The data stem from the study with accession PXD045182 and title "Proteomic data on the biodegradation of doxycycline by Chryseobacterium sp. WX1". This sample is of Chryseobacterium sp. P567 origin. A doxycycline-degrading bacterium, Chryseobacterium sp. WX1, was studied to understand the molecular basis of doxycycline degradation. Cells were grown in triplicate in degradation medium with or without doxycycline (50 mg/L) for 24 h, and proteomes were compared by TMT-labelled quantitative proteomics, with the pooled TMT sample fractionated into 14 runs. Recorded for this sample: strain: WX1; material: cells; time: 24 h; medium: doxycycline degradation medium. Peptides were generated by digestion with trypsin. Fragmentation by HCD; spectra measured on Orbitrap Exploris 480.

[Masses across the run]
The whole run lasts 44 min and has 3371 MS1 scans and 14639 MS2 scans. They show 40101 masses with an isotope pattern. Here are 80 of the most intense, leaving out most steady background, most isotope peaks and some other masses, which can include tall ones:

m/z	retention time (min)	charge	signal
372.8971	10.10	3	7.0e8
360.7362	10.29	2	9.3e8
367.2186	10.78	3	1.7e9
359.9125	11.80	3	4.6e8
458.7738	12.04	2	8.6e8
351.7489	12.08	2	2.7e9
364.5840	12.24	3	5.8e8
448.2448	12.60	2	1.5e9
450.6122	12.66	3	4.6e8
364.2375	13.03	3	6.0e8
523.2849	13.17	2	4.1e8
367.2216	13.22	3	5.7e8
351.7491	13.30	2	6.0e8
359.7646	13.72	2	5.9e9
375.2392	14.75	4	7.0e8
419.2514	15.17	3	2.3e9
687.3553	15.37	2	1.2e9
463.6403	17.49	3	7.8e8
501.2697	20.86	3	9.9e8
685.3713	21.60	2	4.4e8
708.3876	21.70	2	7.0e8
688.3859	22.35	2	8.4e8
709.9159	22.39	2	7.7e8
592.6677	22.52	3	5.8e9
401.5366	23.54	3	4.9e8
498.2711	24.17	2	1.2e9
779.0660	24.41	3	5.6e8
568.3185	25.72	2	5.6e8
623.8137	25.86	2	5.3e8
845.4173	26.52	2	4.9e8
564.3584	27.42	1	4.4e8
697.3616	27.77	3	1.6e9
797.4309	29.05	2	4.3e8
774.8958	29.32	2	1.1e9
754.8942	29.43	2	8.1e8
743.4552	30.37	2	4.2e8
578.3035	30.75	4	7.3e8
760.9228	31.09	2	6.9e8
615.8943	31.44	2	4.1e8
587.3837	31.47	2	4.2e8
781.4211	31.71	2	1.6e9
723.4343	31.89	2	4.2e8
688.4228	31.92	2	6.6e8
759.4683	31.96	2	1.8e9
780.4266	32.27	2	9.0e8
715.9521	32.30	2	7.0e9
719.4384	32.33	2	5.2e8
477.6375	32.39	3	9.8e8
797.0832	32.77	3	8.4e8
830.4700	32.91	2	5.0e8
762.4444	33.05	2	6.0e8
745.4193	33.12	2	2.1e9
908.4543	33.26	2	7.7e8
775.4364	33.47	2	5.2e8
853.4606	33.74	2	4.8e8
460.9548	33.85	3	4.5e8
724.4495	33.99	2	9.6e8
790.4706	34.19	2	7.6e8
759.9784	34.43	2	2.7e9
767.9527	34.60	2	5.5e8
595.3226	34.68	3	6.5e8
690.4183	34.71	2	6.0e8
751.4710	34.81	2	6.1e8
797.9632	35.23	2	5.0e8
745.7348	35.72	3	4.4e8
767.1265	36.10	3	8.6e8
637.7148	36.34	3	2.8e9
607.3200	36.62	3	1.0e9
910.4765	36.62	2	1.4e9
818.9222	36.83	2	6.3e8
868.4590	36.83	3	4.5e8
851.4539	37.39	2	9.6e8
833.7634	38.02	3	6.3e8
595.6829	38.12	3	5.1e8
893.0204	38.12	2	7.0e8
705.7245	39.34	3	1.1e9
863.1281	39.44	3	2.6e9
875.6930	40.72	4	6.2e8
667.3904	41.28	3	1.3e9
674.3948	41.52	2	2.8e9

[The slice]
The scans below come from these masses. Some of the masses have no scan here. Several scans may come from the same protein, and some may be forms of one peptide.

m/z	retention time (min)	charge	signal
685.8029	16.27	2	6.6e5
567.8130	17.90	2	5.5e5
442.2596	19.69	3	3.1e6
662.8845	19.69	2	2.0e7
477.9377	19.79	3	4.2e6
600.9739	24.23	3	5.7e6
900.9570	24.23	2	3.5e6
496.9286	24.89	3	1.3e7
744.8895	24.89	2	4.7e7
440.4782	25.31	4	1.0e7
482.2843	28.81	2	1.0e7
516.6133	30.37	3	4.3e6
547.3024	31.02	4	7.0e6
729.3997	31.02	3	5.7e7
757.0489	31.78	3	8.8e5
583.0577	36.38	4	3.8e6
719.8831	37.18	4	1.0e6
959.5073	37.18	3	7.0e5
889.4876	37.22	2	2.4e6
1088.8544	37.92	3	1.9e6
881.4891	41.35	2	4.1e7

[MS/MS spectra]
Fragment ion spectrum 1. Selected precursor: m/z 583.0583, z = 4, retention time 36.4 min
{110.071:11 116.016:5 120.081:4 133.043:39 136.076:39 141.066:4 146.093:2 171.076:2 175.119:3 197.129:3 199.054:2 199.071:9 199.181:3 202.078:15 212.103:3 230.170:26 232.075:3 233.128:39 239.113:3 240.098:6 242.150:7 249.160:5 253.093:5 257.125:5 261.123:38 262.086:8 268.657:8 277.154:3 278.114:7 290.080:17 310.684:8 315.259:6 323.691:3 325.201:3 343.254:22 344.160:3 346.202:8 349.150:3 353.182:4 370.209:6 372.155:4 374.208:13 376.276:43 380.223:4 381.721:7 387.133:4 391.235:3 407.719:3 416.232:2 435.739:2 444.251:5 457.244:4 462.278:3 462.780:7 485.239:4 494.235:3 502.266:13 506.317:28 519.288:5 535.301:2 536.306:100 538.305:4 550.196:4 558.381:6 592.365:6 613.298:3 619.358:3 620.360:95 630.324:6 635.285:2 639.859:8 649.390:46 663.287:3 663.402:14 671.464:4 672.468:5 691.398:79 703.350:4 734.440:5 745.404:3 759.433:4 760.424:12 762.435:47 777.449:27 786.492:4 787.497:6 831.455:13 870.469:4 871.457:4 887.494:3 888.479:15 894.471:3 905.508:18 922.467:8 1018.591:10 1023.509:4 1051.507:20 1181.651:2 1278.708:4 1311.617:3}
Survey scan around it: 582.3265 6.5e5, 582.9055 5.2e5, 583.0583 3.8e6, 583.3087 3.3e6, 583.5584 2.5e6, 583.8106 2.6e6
Annotated peaks: 376.276: y1; 536.306: y2; 268.657: y2^2; 649.390: y3; 325.201: y3^2; 777.449: y4; 905.508: y5; 1018.591: y6; 1181.651: y7; 1278.708: y8; 639.859: y8^2; 343.254: b1; 506.317: b2; 620.360: b3; 691.398: b4; 762.435: b5; 922.467: b6; 1051.507: b7; 1311.617: b9; 759.433: y4-18; 760.424: y4-17; 888.479: y5-17; 745.404: b5-17; 315.259: a1; 592.365: a3; 663.402: a4; 734.440: a5; 894.471: a6; 1023.509: a7; 232.075: int. AC[Carbamidomethyl]; 233.128: int. PY-28; 242.150: int. LQ; 249.160: int. YL-28; 257.125: int. QQ; 261.123: int. PY; 262.086: int. C[Carbamidomethyl]E-28; 277.154: int. YL; 278.114: int. YN; 290.080: int. C[Carbamidomethyl]E; 349.150: int. YNA; 370.209: int. LQQ; 374.208: int. PYL; 387.133: int. C[Carbamidomethyl]EP; 502.266: int. PYLQ; 550.196: int. C[Carbamidomethyl]EPY; 630.324: int. PYLQQ; 133.043: imm(C(cam)); 136.076: imm(Y); 230.170: intact tag
Possible sequences:
- [TMT6plex]-IYNAAC[Carbamidomethyl]EPYLQQLC[Carbamidomethyl]K[TMT6plex] (99%)
Protein: UDP-N-acetylglucosamine 1-carboxyvinyltransferase (murA, A0A411DK22, Chryseobacterium indologenes)

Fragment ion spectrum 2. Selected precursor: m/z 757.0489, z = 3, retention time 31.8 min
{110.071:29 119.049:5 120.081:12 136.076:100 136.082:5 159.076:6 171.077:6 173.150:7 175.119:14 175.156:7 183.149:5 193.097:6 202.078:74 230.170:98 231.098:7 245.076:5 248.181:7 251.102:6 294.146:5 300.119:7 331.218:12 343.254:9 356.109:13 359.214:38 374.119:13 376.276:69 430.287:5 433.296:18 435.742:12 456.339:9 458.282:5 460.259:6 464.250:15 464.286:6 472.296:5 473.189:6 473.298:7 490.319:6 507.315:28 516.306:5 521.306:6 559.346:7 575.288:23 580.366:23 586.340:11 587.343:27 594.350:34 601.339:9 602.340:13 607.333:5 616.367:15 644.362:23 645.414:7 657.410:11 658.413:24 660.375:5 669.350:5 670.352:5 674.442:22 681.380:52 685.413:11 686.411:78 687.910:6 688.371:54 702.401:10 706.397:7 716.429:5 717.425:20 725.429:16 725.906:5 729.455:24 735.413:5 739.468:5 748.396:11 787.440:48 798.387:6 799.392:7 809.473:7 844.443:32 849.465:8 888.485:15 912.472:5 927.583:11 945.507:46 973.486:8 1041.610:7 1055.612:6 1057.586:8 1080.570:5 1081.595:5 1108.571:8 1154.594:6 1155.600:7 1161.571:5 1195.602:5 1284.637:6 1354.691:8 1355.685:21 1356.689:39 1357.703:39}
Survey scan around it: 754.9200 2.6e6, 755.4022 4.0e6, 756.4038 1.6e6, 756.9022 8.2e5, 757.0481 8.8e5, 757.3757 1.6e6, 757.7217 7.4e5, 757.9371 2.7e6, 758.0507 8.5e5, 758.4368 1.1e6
Annotated peaks: 376.276: y1; 507.315: y2; 594.350: y3; 681.380: y4; 844.443: y5; 973.486: y6; 1161.571: y8; 359.214: b1; 575.288: b3; 688.371: b4; 787.440: b5; 888.485: b6; 945.507: b7; 1108.571: b8; 1195.602: b9; 331.218: a1; 660.375: a4; 1080.570: a8; 136.076: imm(Y); 230.170: intact tag
Possible sequences:
- [TMT6plex]-ESELVTGYSTEYSSMK[TMT6plex] (99%)
Protein: NADH-quinone oxidoreductase subunit H (nuoH, A0A411DPH0, Chryseobacterium indologenes)

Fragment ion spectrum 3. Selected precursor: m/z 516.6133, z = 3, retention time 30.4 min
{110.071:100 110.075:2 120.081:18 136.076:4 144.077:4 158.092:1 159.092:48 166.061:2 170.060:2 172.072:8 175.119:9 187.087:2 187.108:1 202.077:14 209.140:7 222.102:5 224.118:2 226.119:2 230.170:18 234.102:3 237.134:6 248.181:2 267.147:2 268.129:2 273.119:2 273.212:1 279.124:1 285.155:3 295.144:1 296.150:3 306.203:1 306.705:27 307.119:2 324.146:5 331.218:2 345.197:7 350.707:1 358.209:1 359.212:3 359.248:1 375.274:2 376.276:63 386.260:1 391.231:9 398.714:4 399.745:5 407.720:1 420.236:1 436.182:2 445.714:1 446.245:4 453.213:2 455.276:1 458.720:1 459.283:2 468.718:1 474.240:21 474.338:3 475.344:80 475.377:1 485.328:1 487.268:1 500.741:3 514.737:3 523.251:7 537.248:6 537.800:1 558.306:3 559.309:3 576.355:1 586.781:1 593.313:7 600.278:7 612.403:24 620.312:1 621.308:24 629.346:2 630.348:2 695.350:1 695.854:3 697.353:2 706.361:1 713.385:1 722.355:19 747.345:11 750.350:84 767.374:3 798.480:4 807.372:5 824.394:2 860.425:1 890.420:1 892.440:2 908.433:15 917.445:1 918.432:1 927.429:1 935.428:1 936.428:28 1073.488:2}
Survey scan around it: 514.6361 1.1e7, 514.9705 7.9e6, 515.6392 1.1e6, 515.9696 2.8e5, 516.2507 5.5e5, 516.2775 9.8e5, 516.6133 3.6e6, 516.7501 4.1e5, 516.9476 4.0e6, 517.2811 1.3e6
Annotated peaks: 376.276: y1; 475.344: y2; 612.403: y3; 306.705: y3^2; 798.480: y4; 399.745: y4^2; 537.800: y6^2; 345.197: b1; 474.240: b2; 621.308: b3; 750.350: b4; 936.428: b5; 1073.488: b6; 537.248: b6^2; 586.781: b7^2; 359.248: y1-17; 391.231: y4-17^2; 446.245: a2; 593.313: a3; 722.355: a4; 908.433: a5; 209.140: int. HV-28; 237.134: int. HV; 296.150: int. WH-28; 324.146: int. WH; 110.071: imm(H); 120.081: imm(F); 159.092: imm(W); 230.170: intact tag
Possible sequences:
- [TMT6plex]-DEFEWHVK[TMT6plex] (99%)
Protein: NADH-quinone oxidoreductase subunit F (nuoF, A0A1Z3W898, Chryseobacterium indologenes)

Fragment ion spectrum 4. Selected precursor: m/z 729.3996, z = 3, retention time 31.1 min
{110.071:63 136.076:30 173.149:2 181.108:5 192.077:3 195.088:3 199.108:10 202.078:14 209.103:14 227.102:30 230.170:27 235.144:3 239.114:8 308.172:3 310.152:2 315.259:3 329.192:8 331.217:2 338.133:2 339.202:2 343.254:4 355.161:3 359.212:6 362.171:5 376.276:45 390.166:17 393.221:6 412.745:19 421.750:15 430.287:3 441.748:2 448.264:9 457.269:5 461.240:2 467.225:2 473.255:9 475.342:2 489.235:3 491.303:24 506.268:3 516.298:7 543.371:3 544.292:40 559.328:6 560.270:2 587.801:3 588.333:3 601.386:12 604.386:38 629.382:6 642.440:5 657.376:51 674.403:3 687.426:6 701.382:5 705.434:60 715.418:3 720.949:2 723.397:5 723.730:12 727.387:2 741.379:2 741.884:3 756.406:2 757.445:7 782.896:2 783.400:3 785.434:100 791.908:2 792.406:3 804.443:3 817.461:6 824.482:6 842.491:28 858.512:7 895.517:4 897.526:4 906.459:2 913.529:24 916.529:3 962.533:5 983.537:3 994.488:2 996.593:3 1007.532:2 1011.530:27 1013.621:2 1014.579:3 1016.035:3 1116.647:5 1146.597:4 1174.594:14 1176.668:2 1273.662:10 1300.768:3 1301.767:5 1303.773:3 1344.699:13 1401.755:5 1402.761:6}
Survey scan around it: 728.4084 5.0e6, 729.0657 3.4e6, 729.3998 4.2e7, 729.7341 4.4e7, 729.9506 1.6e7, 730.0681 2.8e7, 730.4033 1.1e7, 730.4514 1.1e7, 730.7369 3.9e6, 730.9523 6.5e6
Annotated peaks: 376.276: y1; 491.303: y2; 604.386: y3; 705.434: y4; 842.491: y5; 421.750: y5^2; 913.529: y6; 457.269: y6^2; 588.333: y8^2; 1401.755: y10; 701.382: y10^2; 359.212: b1; 473.255: b2; 544.292: b3; 657.376: b4; 785.434: b5; 1011.530: b7; 1174.594: b8; 1273.662: b9; 1344.699: b10; 741.379: b11^2; 791.908: b12^2; 687.426: y4-18; 824.482: y5-18; 412.745: y5-18^2; 895.517: y6-18; 448.264: y6-18^2; 756.406: y11-18^2; 782.896: b12-18^2; 783.400: b12-17^2; 331.217: a1; 516.298: a3; 629.382: a4; 757.445: a5; 983.537: a7; 1146.597: a8; 723.397: prec-18^3; 723.730: prec-17^3; 181.108: int. AH-28; 199.108: int. PE-28; 209.103: int. AH; 227.102: int. PE; 239.114: int. HT; 308.172: int. VAH; 310.152: int. AHT; 339.202: int. IQP; 355.161: int. QPE; 390.166: int. PEY; 467.225: int. HTLD; 489.235: int. PEYV; 560.270: int. PEYVA; 110.071: imm(H); 136.076: imm(Y); 230.170: intact tag; 741.884: b11^2 13C; 792.406: b12^2 13C; 1402.761: y10 13C
Possible sequences:
- [TMT6plex]-ENAIQPEYVAHTLDK[TMT6plex] (99%)
Protein: Ubiquinone-dependent pyruvate dehydrogenase (EU348_13655, A0A411DP70, Chryseobacterium indologenes)

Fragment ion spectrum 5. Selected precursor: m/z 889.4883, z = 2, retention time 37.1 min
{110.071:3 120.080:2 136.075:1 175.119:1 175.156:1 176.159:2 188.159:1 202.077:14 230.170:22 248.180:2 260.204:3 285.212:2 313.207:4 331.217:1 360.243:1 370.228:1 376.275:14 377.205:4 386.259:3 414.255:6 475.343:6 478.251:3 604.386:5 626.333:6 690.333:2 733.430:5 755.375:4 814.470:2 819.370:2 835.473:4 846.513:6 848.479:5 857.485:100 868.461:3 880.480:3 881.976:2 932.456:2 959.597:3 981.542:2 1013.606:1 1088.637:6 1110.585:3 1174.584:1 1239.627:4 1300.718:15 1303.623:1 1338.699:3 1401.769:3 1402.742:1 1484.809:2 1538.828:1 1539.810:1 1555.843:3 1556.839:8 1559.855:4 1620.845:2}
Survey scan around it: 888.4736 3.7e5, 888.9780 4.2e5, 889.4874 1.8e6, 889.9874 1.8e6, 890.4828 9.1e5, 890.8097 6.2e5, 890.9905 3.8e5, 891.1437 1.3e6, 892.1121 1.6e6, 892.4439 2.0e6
Annotated peaks: 376.275: y1; 475.343: y2; 604.386: y3; 733.430: y4; 846.513: y5; 959.597: y6; 1088.637: y7; 1300.718: y9; 1401.769: y10; 377.205: b1; 478.251: b2; 690.333: b4; 819.370: b5; 932.456: b6; 1174.584: b8; 1303.623: b9; 414.255: b2-64; 626.333: b4-64; 755.375: b5-64; 868.461: b6-64; 981.542: b7-64; 1110.585: b8-64; 1239.627: b9-64; 1338.699: b10-64; 857.485: prec-64^2; 880.480: prec-18^2; 230.170: intact tag
Possible sequences:
- [TMT6plex]-M[Oxidation]TPDEILEEVK[TMT6plex] (99%)
Protein: NADH-quinone oxidoreductase subunit F (nuoF, A0A1Z3W898, Chryseobacterium indologenes)

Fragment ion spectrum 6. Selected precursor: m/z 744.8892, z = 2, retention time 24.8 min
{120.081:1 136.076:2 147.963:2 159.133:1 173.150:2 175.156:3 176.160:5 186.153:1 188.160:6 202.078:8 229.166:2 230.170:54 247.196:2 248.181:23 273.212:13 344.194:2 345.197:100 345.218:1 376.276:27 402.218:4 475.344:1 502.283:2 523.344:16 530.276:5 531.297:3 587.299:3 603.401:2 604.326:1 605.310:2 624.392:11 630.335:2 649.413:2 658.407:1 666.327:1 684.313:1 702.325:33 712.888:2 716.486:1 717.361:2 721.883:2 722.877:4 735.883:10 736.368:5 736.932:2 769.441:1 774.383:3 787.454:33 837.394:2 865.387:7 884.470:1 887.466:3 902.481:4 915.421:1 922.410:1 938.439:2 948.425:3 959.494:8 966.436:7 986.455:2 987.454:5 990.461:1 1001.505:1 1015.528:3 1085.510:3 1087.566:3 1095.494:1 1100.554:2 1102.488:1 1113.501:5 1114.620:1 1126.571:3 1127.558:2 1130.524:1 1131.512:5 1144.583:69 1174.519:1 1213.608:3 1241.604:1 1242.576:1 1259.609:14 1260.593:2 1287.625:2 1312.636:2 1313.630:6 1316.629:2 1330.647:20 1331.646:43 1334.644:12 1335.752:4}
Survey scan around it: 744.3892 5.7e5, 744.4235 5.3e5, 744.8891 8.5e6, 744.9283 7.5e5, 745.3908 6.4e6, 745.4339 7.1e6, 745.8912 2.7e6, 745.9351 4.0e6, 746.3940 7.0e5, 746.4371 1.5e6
Annotated peaks: 376.276: y1; 523.344: y2; 624.392: y3; 787.454: y4; 902.481: y5; 959.494: y6; 1087.566: y7; 1144.583: y8; 345.197: b1; 402.218: b2; 530.276: b3; 587.299: b4; 702.325: b5; 865.387: b6; 966.436: b7; 1113.501: b8; 769.441: y4-18; 884.470: y5-18; 1126.571: y8-18; 1127.558: y8-17; 684.313: b5-18; 948.425: b7-18; 1095.494: b8-18; 502.283: a3; 837.394: a6; 938.439: a7; 1085.510: a8; 735.883: prec-18^2; 120.081: imm(F); 136.076: imm(Y); 230.170: intact tag
Possible sequences:
- [TMT6plex]-N[Deamidated]GQGDYTFK[TMT6plex] (99%)
Protein: UDP-N-acetylglucosamine 1-carboxyvinyltransferase (murA, A0A411DK22, Chryseobacterium indologenes)

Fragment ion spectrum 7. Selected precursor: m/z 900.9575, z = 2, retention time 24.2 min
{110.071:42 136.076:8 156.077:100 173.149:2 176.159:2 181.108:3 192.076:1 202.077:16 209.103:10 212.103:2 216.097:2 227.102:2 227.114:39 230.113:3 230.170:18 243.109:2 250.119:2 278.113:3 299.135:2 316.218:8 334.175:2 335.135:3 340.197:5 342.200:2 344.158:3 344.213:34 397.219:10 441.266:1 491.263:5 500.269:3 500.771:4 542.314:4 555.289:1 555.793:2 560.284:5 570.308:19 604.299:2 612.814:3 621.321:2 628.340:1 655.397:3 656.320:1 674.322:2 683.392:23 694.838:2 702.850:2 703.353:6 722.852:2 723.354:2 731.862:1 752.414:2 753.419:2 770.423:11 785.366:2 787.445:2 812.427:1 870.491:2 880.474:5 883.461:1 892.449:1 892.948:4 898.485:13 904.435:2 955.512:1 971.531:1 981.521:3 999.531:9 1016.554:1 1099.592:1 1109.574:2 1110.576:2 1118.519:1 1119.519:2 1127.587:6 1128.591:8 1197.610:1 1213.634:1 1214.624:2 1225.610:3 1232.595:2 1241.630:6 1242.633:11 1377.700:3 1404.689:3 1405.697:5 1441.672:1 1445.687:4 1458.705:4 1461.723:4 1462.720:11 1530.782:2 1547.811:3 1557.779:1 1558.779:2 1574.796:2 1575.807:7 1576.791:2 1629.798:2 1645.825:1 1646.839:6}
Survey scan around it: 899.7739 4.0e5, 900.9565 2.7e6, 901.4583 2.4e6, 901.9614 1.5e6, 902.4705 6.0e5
Annotated peaks: 156.077: y1; 227.114: y2; 340.197: y3; 397.219: y4; 560.284: y5; 674.322: y6; 1118.519: y10; 344.213: b1; 441.266: b2; 570.308: b3; 683.392: b4; 770.423: b5; 898.485: b6; 999.531: b7; 1127.587: b8; 1241.630: b9; 1404.689: b10; 1461.723: b11; 1574.796: b12; 1645.825: b13; 209.103: y2-18; 785.366: y7-17; 752.414: b5-18; 880.474: b6-18; 981.521: b7-18; 1109.574: b8-18; 1557.779: b12-17; 316.218: a1; 542.314: a3; 655.397: a4; 870.491: a6; 971.531: a7; 1099.592: a8; 1213.634: a9; 892.449: prec-17^2; 212.103: int. QT-18; 216.097: int. SQ; 227.102: int. PE; 230.113: int. QT; 243.109: int. QN; 250.119: int. NY-28; 278.113: int. NY; 334.175: int. YGL; 335.135: int. NYG; 344.158: int. TQN; 656.320: int. PELSQT; 110.071: imm(H); 136.076: imm(Y); 230.170: intact tag; 1110.576: b8-18 13C; 1119.519: y10 13C; 1128.591: b8 13C; 1558.779: b12-17 13C
Possible sequences:
- [TMT6plex]-NPELSQTQNYGLAH (99%)
Protein: NADH-quinone oxidoreductase subunit F (nuoF, A0A1Z3W898, Chryseobacterium indologenes)

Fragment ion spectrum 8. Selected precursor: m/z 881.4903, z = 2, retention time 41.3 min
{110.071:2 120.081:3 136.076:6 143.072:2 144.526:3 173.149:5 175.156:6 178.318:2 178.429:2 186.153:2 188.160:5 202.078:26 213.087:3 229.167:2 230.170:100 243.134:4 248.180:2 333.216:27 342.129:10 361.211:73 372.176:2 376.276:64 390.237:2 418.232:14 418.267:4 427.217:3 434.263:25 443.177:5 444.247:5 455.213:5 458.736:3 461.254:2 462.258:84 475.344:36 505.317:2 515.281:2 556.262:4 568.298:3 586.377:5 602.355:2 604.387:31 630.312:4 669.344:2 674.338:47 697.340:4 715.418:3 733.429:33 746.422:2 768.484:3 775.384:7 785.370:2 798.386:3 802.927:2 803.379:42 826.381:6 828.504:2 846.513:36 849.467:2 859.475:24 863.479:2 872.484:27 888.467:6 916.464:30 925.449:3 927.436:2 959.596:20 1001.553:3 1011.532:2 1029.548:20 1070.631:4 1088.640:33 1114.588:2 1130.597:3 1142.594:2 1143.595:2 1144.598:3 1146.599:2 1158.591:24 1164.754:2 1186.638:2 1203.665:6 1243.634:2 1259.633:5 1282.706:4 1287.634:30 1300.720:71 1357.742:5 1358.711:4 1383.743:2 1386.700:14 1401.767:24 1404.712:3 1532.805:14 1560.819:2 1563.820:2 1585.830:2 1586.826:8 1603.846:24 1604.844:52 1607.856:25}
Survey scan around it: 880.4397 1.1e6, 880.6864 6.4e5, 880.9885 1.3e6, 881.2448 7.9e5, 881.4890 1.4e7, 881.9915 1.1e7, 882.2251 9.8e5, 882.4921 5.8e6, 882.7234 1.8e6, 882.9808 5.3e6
Against scan 5, the neutral mass is about 16.00 Da lighter. Shared peaks include scan 5's y2, y3, y4, y5, y6, y7, y9 and y10. Moved by the same mass: that scan's b1 to 361.211, b2 to 462.258, b4 to 674.338, b5 to 803.379, b6 to 916.464.
Annotated peaks: 376.276: y1; 475.344: y2; 604.387: y3; 733.429: y4; 846.513: y5; 959.596: y6; 1088.640: y7; 1203.665: y8; 1300.720: y9; 1401.767: y10; 361.211: b1; 462.258: b2; 674.338: b4; 803.379: b5; 916.464: b6; 1029.548: b7; 1158.591: b8; 1287.634: b9; 1386.700: b10; 586.377: y3-18; 715.418: y4-18; 828.504: y5-18; 1070.631: y7-18; 1186.638: y8-17; 1282.706: y9-18; 444.247: b2-18; 785.370: b5-18; 1011.532: b7-18; 333.216: a1; 434.263: a2; 775.384: a5; 888.467: a6; 1001.553: a7; 1130.597: a8; 1259.633: a9; 1358.711: a10; 872.484: prec-18^2; 213.087: int. PD; 243.134: int. EI; 342.129: int. PDE; 372.176: int. LEE; 443.177: int. TPDE; 455.213: int. PDEI; 568.298: int. PDEIL; 697.340: int. PDEILE; 230.170: intact tag
Possible sequences:
- [TMT6plex]-MTPDEILEEVK[TMT6plex] (99%)
Protein: NADH-quinone oxidoreductase subunit F (nuoF, A0A1Z3W898, Chryseobacterium indologenes)

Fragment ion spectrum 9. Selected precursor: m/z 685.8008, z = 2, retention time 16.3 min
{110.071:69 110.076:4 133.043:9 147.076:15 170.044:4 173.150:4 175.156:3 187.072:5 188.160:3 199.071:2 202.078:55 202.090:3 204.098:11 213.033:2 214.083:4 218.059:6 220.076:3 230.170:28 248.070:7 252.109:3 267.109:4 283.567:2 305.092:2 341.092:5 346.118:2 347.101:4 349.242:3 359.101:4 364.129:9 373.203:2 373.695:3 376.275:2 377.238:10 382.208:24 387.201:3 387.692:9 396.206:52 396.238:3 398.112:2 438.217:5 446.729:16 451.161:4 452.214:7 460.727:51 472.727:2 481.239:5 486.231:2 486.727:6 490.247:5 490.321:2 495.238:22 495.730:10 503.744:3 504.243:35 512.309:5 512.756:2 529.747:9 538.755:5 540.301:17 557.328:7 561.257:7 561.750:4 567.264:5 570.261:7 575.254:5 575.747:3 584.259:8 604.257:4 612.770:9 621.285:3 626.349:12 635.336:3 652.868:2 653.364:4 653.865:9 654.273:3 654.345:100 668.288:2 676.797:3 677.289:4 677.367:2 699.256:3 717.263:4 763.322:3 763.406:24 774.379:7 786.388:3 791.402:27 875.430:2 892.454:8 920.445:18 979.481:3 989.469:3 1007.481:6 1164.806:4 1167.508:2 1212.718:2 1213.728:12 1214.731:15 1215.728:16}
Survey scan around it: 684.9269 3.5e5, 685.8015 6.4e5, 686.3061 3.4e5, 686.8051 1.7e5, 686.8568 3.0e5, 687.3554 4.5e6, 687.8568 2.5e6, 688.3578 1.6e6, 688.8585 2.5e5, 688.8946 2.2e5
Annotated peaks: 147.076: y1; 204.098: y2; 364.129: y3; 451.161: y4; 717.263: y6; 377.238: b1; 540.301: b2; 654.345: b3; 791.402: b4; 396.206: b4^2; 920.445: b5; 460.727: b5^2; 1007.481: b6; 504.243: b6^2; 1167.508: b7; 584.259: b7^2; 612.770: b8^2; 187.072: y2-17; 346.118: y3-18; 347.101: y3-17; 699.256: y6-18; 774.379: b4-17; 387.201: b4-18^2; 387.692: b4-17^2; 452.214: b5-17^2; 989.469: b6-18; 495.238: b6-18^2; 495.730: b6-17^2; 575.254: b7-18^2; 575.747: b7-17^2; 604.257: b8-17^2; 349.242: a1; 512.309: a2; 626.349: a3; 763.406: a4; 892.454: a5; 979.481: a6; 676.797: prec-18^2; 677.289: prec-17^2; 218.059: int. C[Carbamidomethyl]G; 220.076: int. SC[Carbamidomethyl]-28; 248.070: int. SC[Carbamidomethyl]; 252.109: int. NH; 267.109: int. HE; 305.092: int. SC[Carbamidomethyl]G; 110.071: imm(H); 133.043: imm(C(cam)); 230.170: intact tag
Possible sequences:
- [TMT6plex]-FYNHESC[Carbamidomethyl]GQ (99%)
Protein: NADH-quinone oxidoreductase subunit F (nuoF, A0A1Z3W898, Chryseobacterium indologenes)

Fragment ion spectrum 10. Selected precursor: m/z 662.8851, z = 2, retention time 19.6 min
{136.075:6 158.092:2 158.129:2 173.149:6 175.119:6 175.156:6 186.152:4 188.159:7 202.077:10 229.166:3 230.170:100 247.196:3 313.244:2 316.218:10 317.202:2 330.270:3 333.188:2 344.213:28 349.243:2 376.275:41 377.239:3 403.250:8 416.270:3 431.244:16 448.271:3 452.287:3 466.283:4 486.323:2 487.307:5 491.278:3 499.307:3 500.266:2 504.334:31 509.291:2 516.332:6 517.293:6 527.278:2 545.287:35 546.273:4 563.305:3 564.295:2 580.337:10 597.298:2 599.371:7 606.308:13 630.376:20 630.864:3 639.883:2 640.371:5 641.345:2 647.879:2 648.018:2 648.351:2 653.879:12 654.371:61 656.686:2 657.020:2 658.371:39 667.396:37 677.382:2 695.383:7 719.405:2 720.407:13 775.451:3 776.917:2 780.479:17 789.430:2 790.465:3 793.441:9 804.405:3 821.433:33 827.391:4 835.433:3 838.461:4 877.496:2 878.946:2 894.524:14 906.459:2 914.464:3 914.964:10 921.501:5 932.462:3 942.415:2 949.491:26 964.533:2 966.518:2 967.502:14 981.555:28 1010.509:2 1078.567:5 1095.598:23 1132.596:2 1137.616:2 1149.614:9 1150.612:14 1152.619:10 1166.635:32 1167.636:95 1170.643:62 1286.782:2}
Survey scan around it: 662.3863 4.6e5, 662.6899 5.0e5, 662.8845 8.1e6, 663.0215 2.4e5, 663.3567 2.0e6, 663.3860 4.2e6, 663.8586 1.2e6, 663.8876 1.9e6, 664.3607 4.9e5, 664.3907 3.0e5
Annotated peaks: 376.275: y1; 504.334: y2; 667.396: y3; 780.479: y4; 894.524: y5; 981.555: y6; 491.278: y6^2; 344.213: b1; 431.244: b2; 545.287: b3; 658.371: b4; 821.433: b5; 949.491: b6; 486.323: y2-18; 487.307: y2-17; 877.496: y5-17; 964.533: y6-17; 527.278: b3-18; 641.345: b4-17; 804.405: b5-17; 932.462: b6-17; 316.218: a1; 403.250: a2; 517.293: a3; 630.376: a4; 793.441: a5; 921.501: a6; 653.879: prec-18^2; 654.371: prec-17^2; 136.075: imm(Y); 230.170: intact tag
Possible sequences:
- [TMT6plex]-NSNLYQK[TMT6plex] (99%)
Protein: DUF3575 domain-containing protein (EU348_04130, A0A411DJ37, Chryseobacterium indologenes)

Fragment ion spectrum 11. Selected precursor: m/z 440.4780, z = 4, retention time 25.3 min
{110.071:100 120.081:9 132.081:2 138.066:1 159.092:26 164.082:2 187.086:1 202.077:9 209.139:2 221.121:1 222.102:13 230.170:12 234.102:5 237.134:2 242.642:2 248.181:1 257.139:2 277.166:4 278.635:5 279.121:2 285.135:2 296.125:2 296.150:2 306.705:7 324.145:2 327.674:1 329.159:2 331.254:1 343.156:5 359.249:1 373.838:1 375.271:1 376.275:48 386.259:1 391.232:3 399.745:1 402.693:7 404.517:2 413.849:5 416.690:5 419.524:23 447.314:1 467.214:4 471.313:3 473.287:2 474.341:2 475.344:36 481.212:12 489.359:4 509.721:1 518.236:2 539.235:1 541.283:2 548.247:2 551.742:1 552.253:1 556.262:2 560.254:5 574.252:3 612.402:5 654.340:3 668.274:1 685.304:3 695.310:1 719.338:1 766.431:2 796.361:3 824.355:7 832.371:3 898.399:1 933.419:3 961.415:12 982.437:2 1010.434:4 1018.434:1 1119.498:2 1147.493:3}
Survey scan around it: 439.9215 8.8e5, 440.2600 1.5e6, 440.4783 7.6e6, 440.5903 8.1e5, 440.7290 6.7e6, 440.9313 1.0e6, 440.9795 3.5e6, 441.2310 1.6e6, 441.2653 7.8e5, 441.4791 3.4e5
Compared with scan 3, the neutral mass is about 211.06 Da heavier. The peaks in common include scan 3's y1, y2, y3, y3^2 and y4^2. Moved by the same mass: scan 3's b1 to 556.262 (b4 here), b2 to 685.304 (b5 here), b3 to 832.371 (b6 here), b4 to 961.415 (b7 here), b5 to 1147.493 (b8 here).
Annotated peaks: 376.275: y1; 475.344: y2; 612.402: y3; 306.705: y3^2; 399.745: y4^2; 541.283: y10^3; 285.135: b2; 221.121: b3^2; 556.262: b4; 278.635: b4^2; 685.304: b5; 343.156: b5^2; 832.371: b6; 416.690: b6^2; 961.415: b7; 481.212: b7^2; 1147.493: b8; 574.252: b8^2; 359.249: y1-17; 391.232: y4-17^2; 539.235: b4-17; 668.274: b5-17; 257.139: a2; 933.419: a7; 1119.498: a8; 209.139: int. HV-28; 237.134: int. HV; 296.150: int. WH-28; 324.145: int. WH; 548.247: int. FRDE; 552.253: int. EWHV; 110.071: imm(H); 120.081: imm(F); 159.092: imm(W); 230.170: intact tag
Possible sequences:
- HFRDEFEWHVK[TMT6plex] (99%)
Protein: NADH-quinone oxidoreductase subunit F (nuoF, A0A1Z3W898, Chryseobacterium indologenes)

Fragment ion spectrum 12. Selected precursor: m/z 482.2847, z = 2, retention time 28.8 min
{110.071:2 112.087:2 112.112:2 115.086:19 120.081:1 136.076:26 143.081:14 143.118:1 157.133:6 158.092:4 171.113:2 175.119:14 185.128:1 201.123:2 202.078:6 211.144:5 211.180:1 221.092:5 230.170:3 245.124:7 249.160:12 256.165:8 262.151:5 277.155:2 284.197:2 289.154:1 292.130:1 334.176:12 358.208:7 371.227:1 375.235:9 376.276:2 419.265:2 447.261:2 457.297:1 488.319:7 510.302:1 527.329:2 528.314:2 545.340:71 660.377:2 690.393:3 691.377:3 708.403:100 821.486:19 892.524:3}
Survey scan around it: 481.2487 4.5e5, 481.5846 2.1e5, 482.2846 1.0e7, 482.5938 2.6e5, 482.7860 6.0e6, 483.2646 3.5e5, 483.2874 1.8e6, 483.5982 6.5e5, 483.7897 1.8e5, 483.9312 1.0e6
Annotated peaks: 175.119: y1; 262.151: y2; 375.235: y3; 488.319: y4; 545.340: y5; 708.403: y6; 821.486: y7; 892.524: y8; 143.081: b2; 256.165: b3; 158.092: y1-17; 245.124: y2-17; 358.208: y3-17; 527.329: y5-18; 528.314: y5-17; 690.393: y6-18; 691.377: y6-17; 115.086: a2; 143.118: int. GL-28; 157.133: int. AI-28; 171.113: int. GL; 185.128: int. AI; 201.123: int. LS; 221.092: int. YG; 249.160: int. IY-28; 277.155: int. IY; 284.197: int. GLL; 334.176: int. IYG; 371.227: int. GLLS; 447.261: int. IYGL; 112.087: imm(R-17); 136.076: imm(Y)
Possible sequences:
- AAIYGLLSR (99%)
Protein: RagB/SusD family nutrient uptake outer membrane protein (EU348_04205, A0A411DJG9, Chryseobacterium indologenes)

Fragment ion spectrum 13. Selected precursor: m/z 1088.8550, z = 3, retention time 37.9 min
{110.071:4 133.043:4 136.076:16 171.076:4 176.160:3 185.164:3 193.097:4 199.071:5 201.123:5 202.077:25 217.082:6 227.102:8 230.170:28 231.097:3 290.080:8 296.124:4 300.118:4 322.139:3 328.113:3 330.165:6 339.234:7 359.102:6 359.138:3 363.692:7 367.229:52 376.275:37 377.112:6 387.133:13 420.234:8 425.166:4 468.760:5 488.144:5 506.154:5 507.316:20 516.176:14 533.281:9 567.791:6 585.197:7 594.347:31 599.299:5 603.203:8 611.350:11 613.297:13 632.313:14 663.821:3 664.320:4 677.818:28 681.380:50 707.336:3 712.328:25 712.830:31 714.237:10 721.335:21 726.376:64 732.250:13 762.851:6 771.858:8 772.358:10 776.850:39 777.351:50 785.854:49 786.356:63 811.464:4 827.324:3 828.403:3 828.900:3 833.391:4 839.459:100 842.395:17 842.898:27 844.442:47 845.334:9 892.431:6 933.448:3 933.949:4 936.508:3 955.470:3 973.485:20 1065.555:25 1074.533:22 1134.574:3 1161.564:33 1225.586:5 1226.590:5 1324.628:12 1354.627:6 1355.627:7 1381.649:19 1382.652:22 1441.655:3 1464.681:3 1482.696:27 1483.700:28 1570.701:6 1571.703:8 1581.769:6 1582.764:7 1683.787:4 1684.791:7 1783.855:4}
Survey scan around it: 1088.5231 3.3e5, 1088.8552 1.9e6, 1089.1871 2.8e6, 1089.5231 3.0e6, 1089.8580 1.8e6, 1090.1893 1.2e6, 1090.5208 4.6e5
Against scan 2, this peptide measures about 995.42 Da heavier. Recurring here: scan 2's y1, y2, y3, y4, y5, y6 and y8. Shifted by that mass: that scan's b1 to 1354.627 (b9 here), b3 to 1570.701 (b11 here), b4 to 1683.787 (b12 here).
Annotated peaks: 376.275: y1; 507.316: y2; 594.347: y3; 681.380: y4; 844.442: y5; 973.485: y6; 1074.533: y7; 1161.564: y8; 1324.628: y9; 1381.649: y10; 1482.696: y11; 1581.769: y12; 367.229: b1; 611.350: b3; 726.376: b4; 363.692: b4^2; 839.459: b5; 420.234: b5^2; 936.508: b6; 468.760: b6^2; 1065.555: b7; 533.281: b7^2; 1225.586: b8; 613.297: b8^2; 1354.627: b9; 677.818: b9^2; 1441.655: b10; 721.335: b10^2; 1570.701: b11; 785.854: b11^2; 1683.787: b12; 842.395: b12^2; 955.470: y6-18; 1464.681: y11-18; 712.328: b10-18^2; 776.850: b11-18^2; 833.391: b12-18^2; 933.448: b14-18^2; 339.234: a1; 811.464: a5; 199.071: int. ES-18; 201.123: int. VT; 217.082: int. ES; 227.102: int. PE; 231.097: int. TE; 290.080: int. EC[Carbamidomethyl]; 322.139: int. TGY; 330.165: int. SEL; 359.102: int. C[Carbamidomethyl]ES-18; 377.112: int. C[Carbamidomethyl]ES; 387.133: int. PEC[Carbamidomethyl]; 506.154: int. EC[Carbamidomethyl]ES; 516.176: int. PEC[Carbamidomethyl]E; 603.203: int. PEC[Carbamidomethyl]ES; 732.250: int. PEC[Carbamidomethyl]ESE; 110.071: imm(H); 133.043: imm(C(cam)); 136.076: imm(Y); 230.170: intact tag; 712.830: b10-18^2 13C; 777.351: b11-18^2 13C; 786.356: b11^2 13C; 842.898: b12^2 13C; 933.949: b14-18^2 13C; 1226.590: b8 13C; 1355.627: b9 13C; 1382.652: y10 13C; 1483.700: y11 13C; 1571.703: b11 13C; 1582.764: y12 13C; 1684.791: b12 13C
Possible sequences:
- [TMT6plex]-HPFDLPEC[Carbamidomethyl]ESELVTGYSTEYSSMK[TMT6plex] (99%)
Protein: NADH-quinone oxidoreductase subunit H (nuoH, A0A411DPH0, Chryseobacterium indologenes)

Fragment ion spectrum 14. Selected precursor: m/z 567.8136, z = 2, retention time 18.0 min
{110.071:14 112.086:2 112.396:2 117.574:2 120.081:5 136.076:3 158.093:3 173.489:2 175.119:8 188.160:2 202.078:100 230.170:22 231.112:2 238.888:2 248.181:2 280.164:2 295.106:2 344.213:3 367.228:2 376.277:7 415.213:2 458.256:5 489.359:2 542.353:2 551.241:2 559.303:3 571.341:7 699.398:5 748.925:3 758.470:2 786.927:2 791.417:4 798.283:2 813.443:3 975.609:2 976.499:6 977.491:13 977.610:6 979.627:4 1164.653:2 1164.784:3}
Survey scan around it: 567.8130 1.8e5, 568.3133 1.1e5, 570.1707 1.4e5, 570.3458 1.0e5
Annotated peaks: none
Possible sequences: no confident match

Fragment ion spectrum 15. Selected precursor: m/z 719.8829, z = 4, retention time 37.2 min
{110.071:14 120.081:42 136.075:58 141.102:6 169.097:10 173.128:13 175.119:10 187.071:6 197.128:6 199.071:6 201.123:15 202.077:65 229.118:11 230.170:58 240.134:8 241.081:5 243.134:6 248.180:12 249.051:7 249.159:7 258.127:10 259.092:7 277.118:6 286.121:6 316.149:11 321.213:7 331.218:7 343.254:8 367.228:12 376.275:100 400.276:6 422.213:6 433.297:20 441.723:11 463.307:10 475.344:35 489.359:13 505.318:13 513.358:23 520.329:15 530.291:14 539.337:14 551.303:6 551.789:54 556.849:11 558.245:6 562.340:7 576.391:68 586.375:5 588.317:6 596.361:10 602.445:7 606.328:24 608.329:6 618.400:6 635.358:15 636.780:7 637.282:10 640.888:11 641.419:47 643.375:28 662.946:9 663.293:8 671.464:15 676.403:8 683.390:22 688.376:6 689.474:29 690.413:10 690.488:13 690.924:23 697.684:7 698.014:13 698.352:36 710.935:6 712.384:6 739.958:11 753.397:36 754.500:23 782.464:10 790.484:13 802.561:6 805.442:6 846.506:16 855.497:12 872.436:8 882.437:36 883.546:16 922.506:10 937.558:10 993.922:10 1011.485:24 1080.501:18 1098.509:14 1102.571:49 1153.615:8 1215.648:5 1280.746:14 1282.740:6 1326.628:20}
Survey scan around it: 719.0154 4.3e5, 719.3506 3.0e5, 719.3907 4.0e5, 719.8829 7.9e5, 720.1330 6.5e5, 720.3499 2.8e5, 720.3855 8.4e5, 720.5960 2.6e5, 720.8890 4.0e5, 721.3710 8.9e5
Annotated peaks: 376.275: y1; 539.337: y2; 676.403: y3; 805.442: y4; 1102.571: y7; 551.789: y7^2; 1215.648: y8; 608.329: y8^2; 343.254: b1; 400.276: b2; 513.358: b3; 641.419: b4; 754.500: b5; 883.546: b6; 110.071: imm(H); 136.075: imm(Y); 230.170: intact tag
Possible sequences:
- [TMT6plex]-LGIQLEQSGDDIYIPAQ[Deamidated]EHYK[TMT6plex] (90%)
Protein: UDP-N-acetylglucosamine 1-carboxyvinyltransferase (murA, A0A411DK22, Chryseobacterium indologenes)

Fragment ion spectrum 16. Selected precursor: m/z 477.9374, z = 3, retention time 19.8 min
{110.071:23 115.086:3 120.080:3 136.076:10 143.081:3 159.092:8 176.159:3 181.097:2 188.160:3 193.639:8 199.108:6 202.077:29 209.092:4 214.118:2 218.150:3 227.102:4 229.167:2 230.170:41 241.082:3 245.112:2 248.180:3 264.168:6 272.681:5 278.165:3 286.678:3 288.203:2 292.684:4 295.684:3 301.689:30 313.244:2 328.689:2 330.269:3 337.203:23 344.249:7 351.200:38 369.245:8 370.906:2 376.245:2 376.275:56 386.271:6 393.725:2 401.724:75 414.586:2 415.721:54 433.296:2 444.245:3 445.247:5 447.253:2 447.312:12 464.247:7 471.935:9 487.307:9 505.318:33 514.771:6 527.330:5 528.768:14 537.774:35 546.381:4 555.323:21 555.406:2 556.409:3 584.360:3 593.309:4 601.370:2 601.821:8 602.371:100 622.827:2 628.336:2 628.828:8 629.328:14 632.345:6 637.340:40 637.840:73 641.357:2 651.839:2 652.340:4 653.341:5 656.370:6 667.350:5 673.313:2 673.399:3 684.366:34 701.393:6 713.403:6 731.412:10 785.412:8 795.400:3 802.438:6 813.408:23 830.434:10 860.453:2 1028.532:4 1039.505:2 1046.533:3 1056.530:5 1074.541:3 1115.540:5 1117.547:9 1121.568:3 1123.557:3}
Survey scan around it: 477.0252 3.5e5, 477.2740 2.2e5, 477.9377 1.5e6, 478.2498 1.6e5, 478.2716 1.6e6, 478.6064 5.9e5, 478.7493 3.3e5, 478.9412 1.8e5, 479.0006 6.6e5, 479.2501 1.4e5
Annotated peaks: 376.275: y1; 505.318: y2; 602.371: y3; 301.689: y3^2; 731.412: y4; 860.453: y5; 1046.533: y6; 386.271: b1; 193.639: b1^2; 286.678: b2^2; 701.393: b3; 351.200: b3^2; 830.434: b4; 415.721: b4^2; 464.247: b5^2; 1056.530: b6; 528.768: b6^2; 487.307: y2-18; 584.360: y3-18; 292.684: y3-18^2; 713.403: y4-18; 1028.532: y6-18; 514.771: y6-18^2; 555.323: b2-17; 278.165: b2-17^2; 684.366: b3-17; 813.408: b4-17; 1039.505: b6-17; 673.399: a3; 802.438: a4; 471.935: prec-18^3; 199.108: int. EP-28; 209.092: int. EP-18; 227.102: int. EP; 159.092: imm(W); 230.170: intact tag
Possible sequences:
- [TMT6plex]-RWEEPEK[TMT6plex] (99%)
Protein: Appr-1-p processing protein (EU348_19280, A0A411DS63, Chryseobacterium indologenes)

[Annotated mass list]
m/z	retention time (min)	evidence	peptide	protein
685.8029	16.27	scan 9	[TMT6plex]-FYNHESC[Carbamidomethyl]GQ	nuoF
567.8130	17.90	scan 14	unknown	-
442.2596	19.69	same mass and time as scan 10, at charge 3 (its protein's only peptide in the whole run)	[TMT6plex]-NSNLYQK[TMT6plex]	DUF3575 domain-containing protein (A0A411DJ37) (rests on one peptide)
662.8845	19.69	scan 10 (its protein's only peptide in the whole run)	[TMT6plex]-NSNLYQK[TMT6plex]	DUF3575 domain-containing protein (A0A411DJ37) (rests on one peptide)
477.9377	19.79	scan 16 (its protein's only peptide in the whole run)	[TMT6plex]-RWEEPEK[TMT6plex]	Appr-1-p processing protein (A0A411DS63) (rests on one peptide)
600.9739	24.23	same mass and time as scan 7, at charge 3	[TMT6plex]-NPELSQTQNYGLAH	nuoF
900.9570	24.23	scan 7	[TMT6plex]-NPELSQTQNYGLAH	nuoF
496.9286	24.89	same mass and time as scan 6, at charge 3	[TMT6plex]-N[Deamidated]GQGDYTFK[TMT6plex]	murA
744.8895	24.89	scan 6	[TMT6plex]-N[Deamidated]GQGDYTFK[TMT6plex]	murA
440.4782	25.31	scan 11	HFRDEFEWHVK[TMT6plex]	nuoF
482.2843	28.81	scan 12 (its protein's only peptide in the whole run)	AAIYGLLSR	RagB/SusD family nutrient uptake outer membrane protein (A0A411DJG9) (rests on one peptide)
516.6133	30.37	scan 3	[TMT6plex]-DEFEWHVK[TMT6plex]	nuoF
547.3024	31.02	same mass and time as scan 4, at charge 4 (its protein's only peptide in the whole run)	[TMT6plex]-ENAIQPEYVAHTLDK[TMT6plex]	Ubiquinone-dependent pyruvate dehydrogenase (A0A411DP70) (rests on one peptide)
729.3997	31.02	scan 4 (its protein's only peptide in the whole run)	[TMT6plex]-ENAIQPEYVAHTLDK[TMT6plex]	Ubiquinone-dependent pyruvate dehydrogenase (A0A411DP70) (rests on one peptide)
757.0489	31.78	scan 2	[TMT6plex]-ESELVTGYSTEYSSMK[TMT6plex]	nuoH
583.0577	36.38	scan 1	[TMT6plex]-IYNAAC[Carbamidomethyl]EPYLQQLC[Carbamidomethyl]K[TMT6plex]	murA
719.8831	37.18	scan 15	[TMT6plex]-LGIQLEQSGDDIYIPAQ[Deamidated]EHYK[TMT6plex]	murA
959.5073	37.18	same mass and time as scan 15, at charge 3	[TMT6plex]-LGIQLEQSGDDIYIPAQ[Deamidated]EHYK[TMT6plex]	murA
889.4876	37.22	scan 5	[TMT6plex]-M[Oxidation]TPDEILEEVK[TMT6plex]	nuoF
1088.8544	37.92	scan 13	[TMT6plex]-HPFDLPEC[Carbamidomethyl]ESELVTGYSTEYSSMK[TMT6plex]	nuoH
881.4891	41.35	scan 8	[TMT6plex]-MTPDEILEEVK[TMT6plex]	nuoF

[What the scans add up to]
- Scans 1, 6 and 15: 3 peptides of UDP-N-acetylglucosamine 1-carboxyvinyltransferase (murA, A0A411DK22, Chryseobacterium indologenes). These scans cover residues 68-76, 190-204 and 277-297 of its 435 residues.
- Scans 2 and 13: 2 peptides of NADH-quinone oxidoreductase subunit H (nuoH, A0A411DPH0, Chryseobacterium indologenes). These scans cover residues 225-248 of its 354 residues.
- Scans 3, 5, 7, 8, 9 and 11: 5 peptides of NADH-quinone oxidoreductase subunit F (nuoF, A0A1Z3W898, Chryseobacterium indologenes). These scans cover residues 36-46, 348-356 and 416-440 of its 452 residues.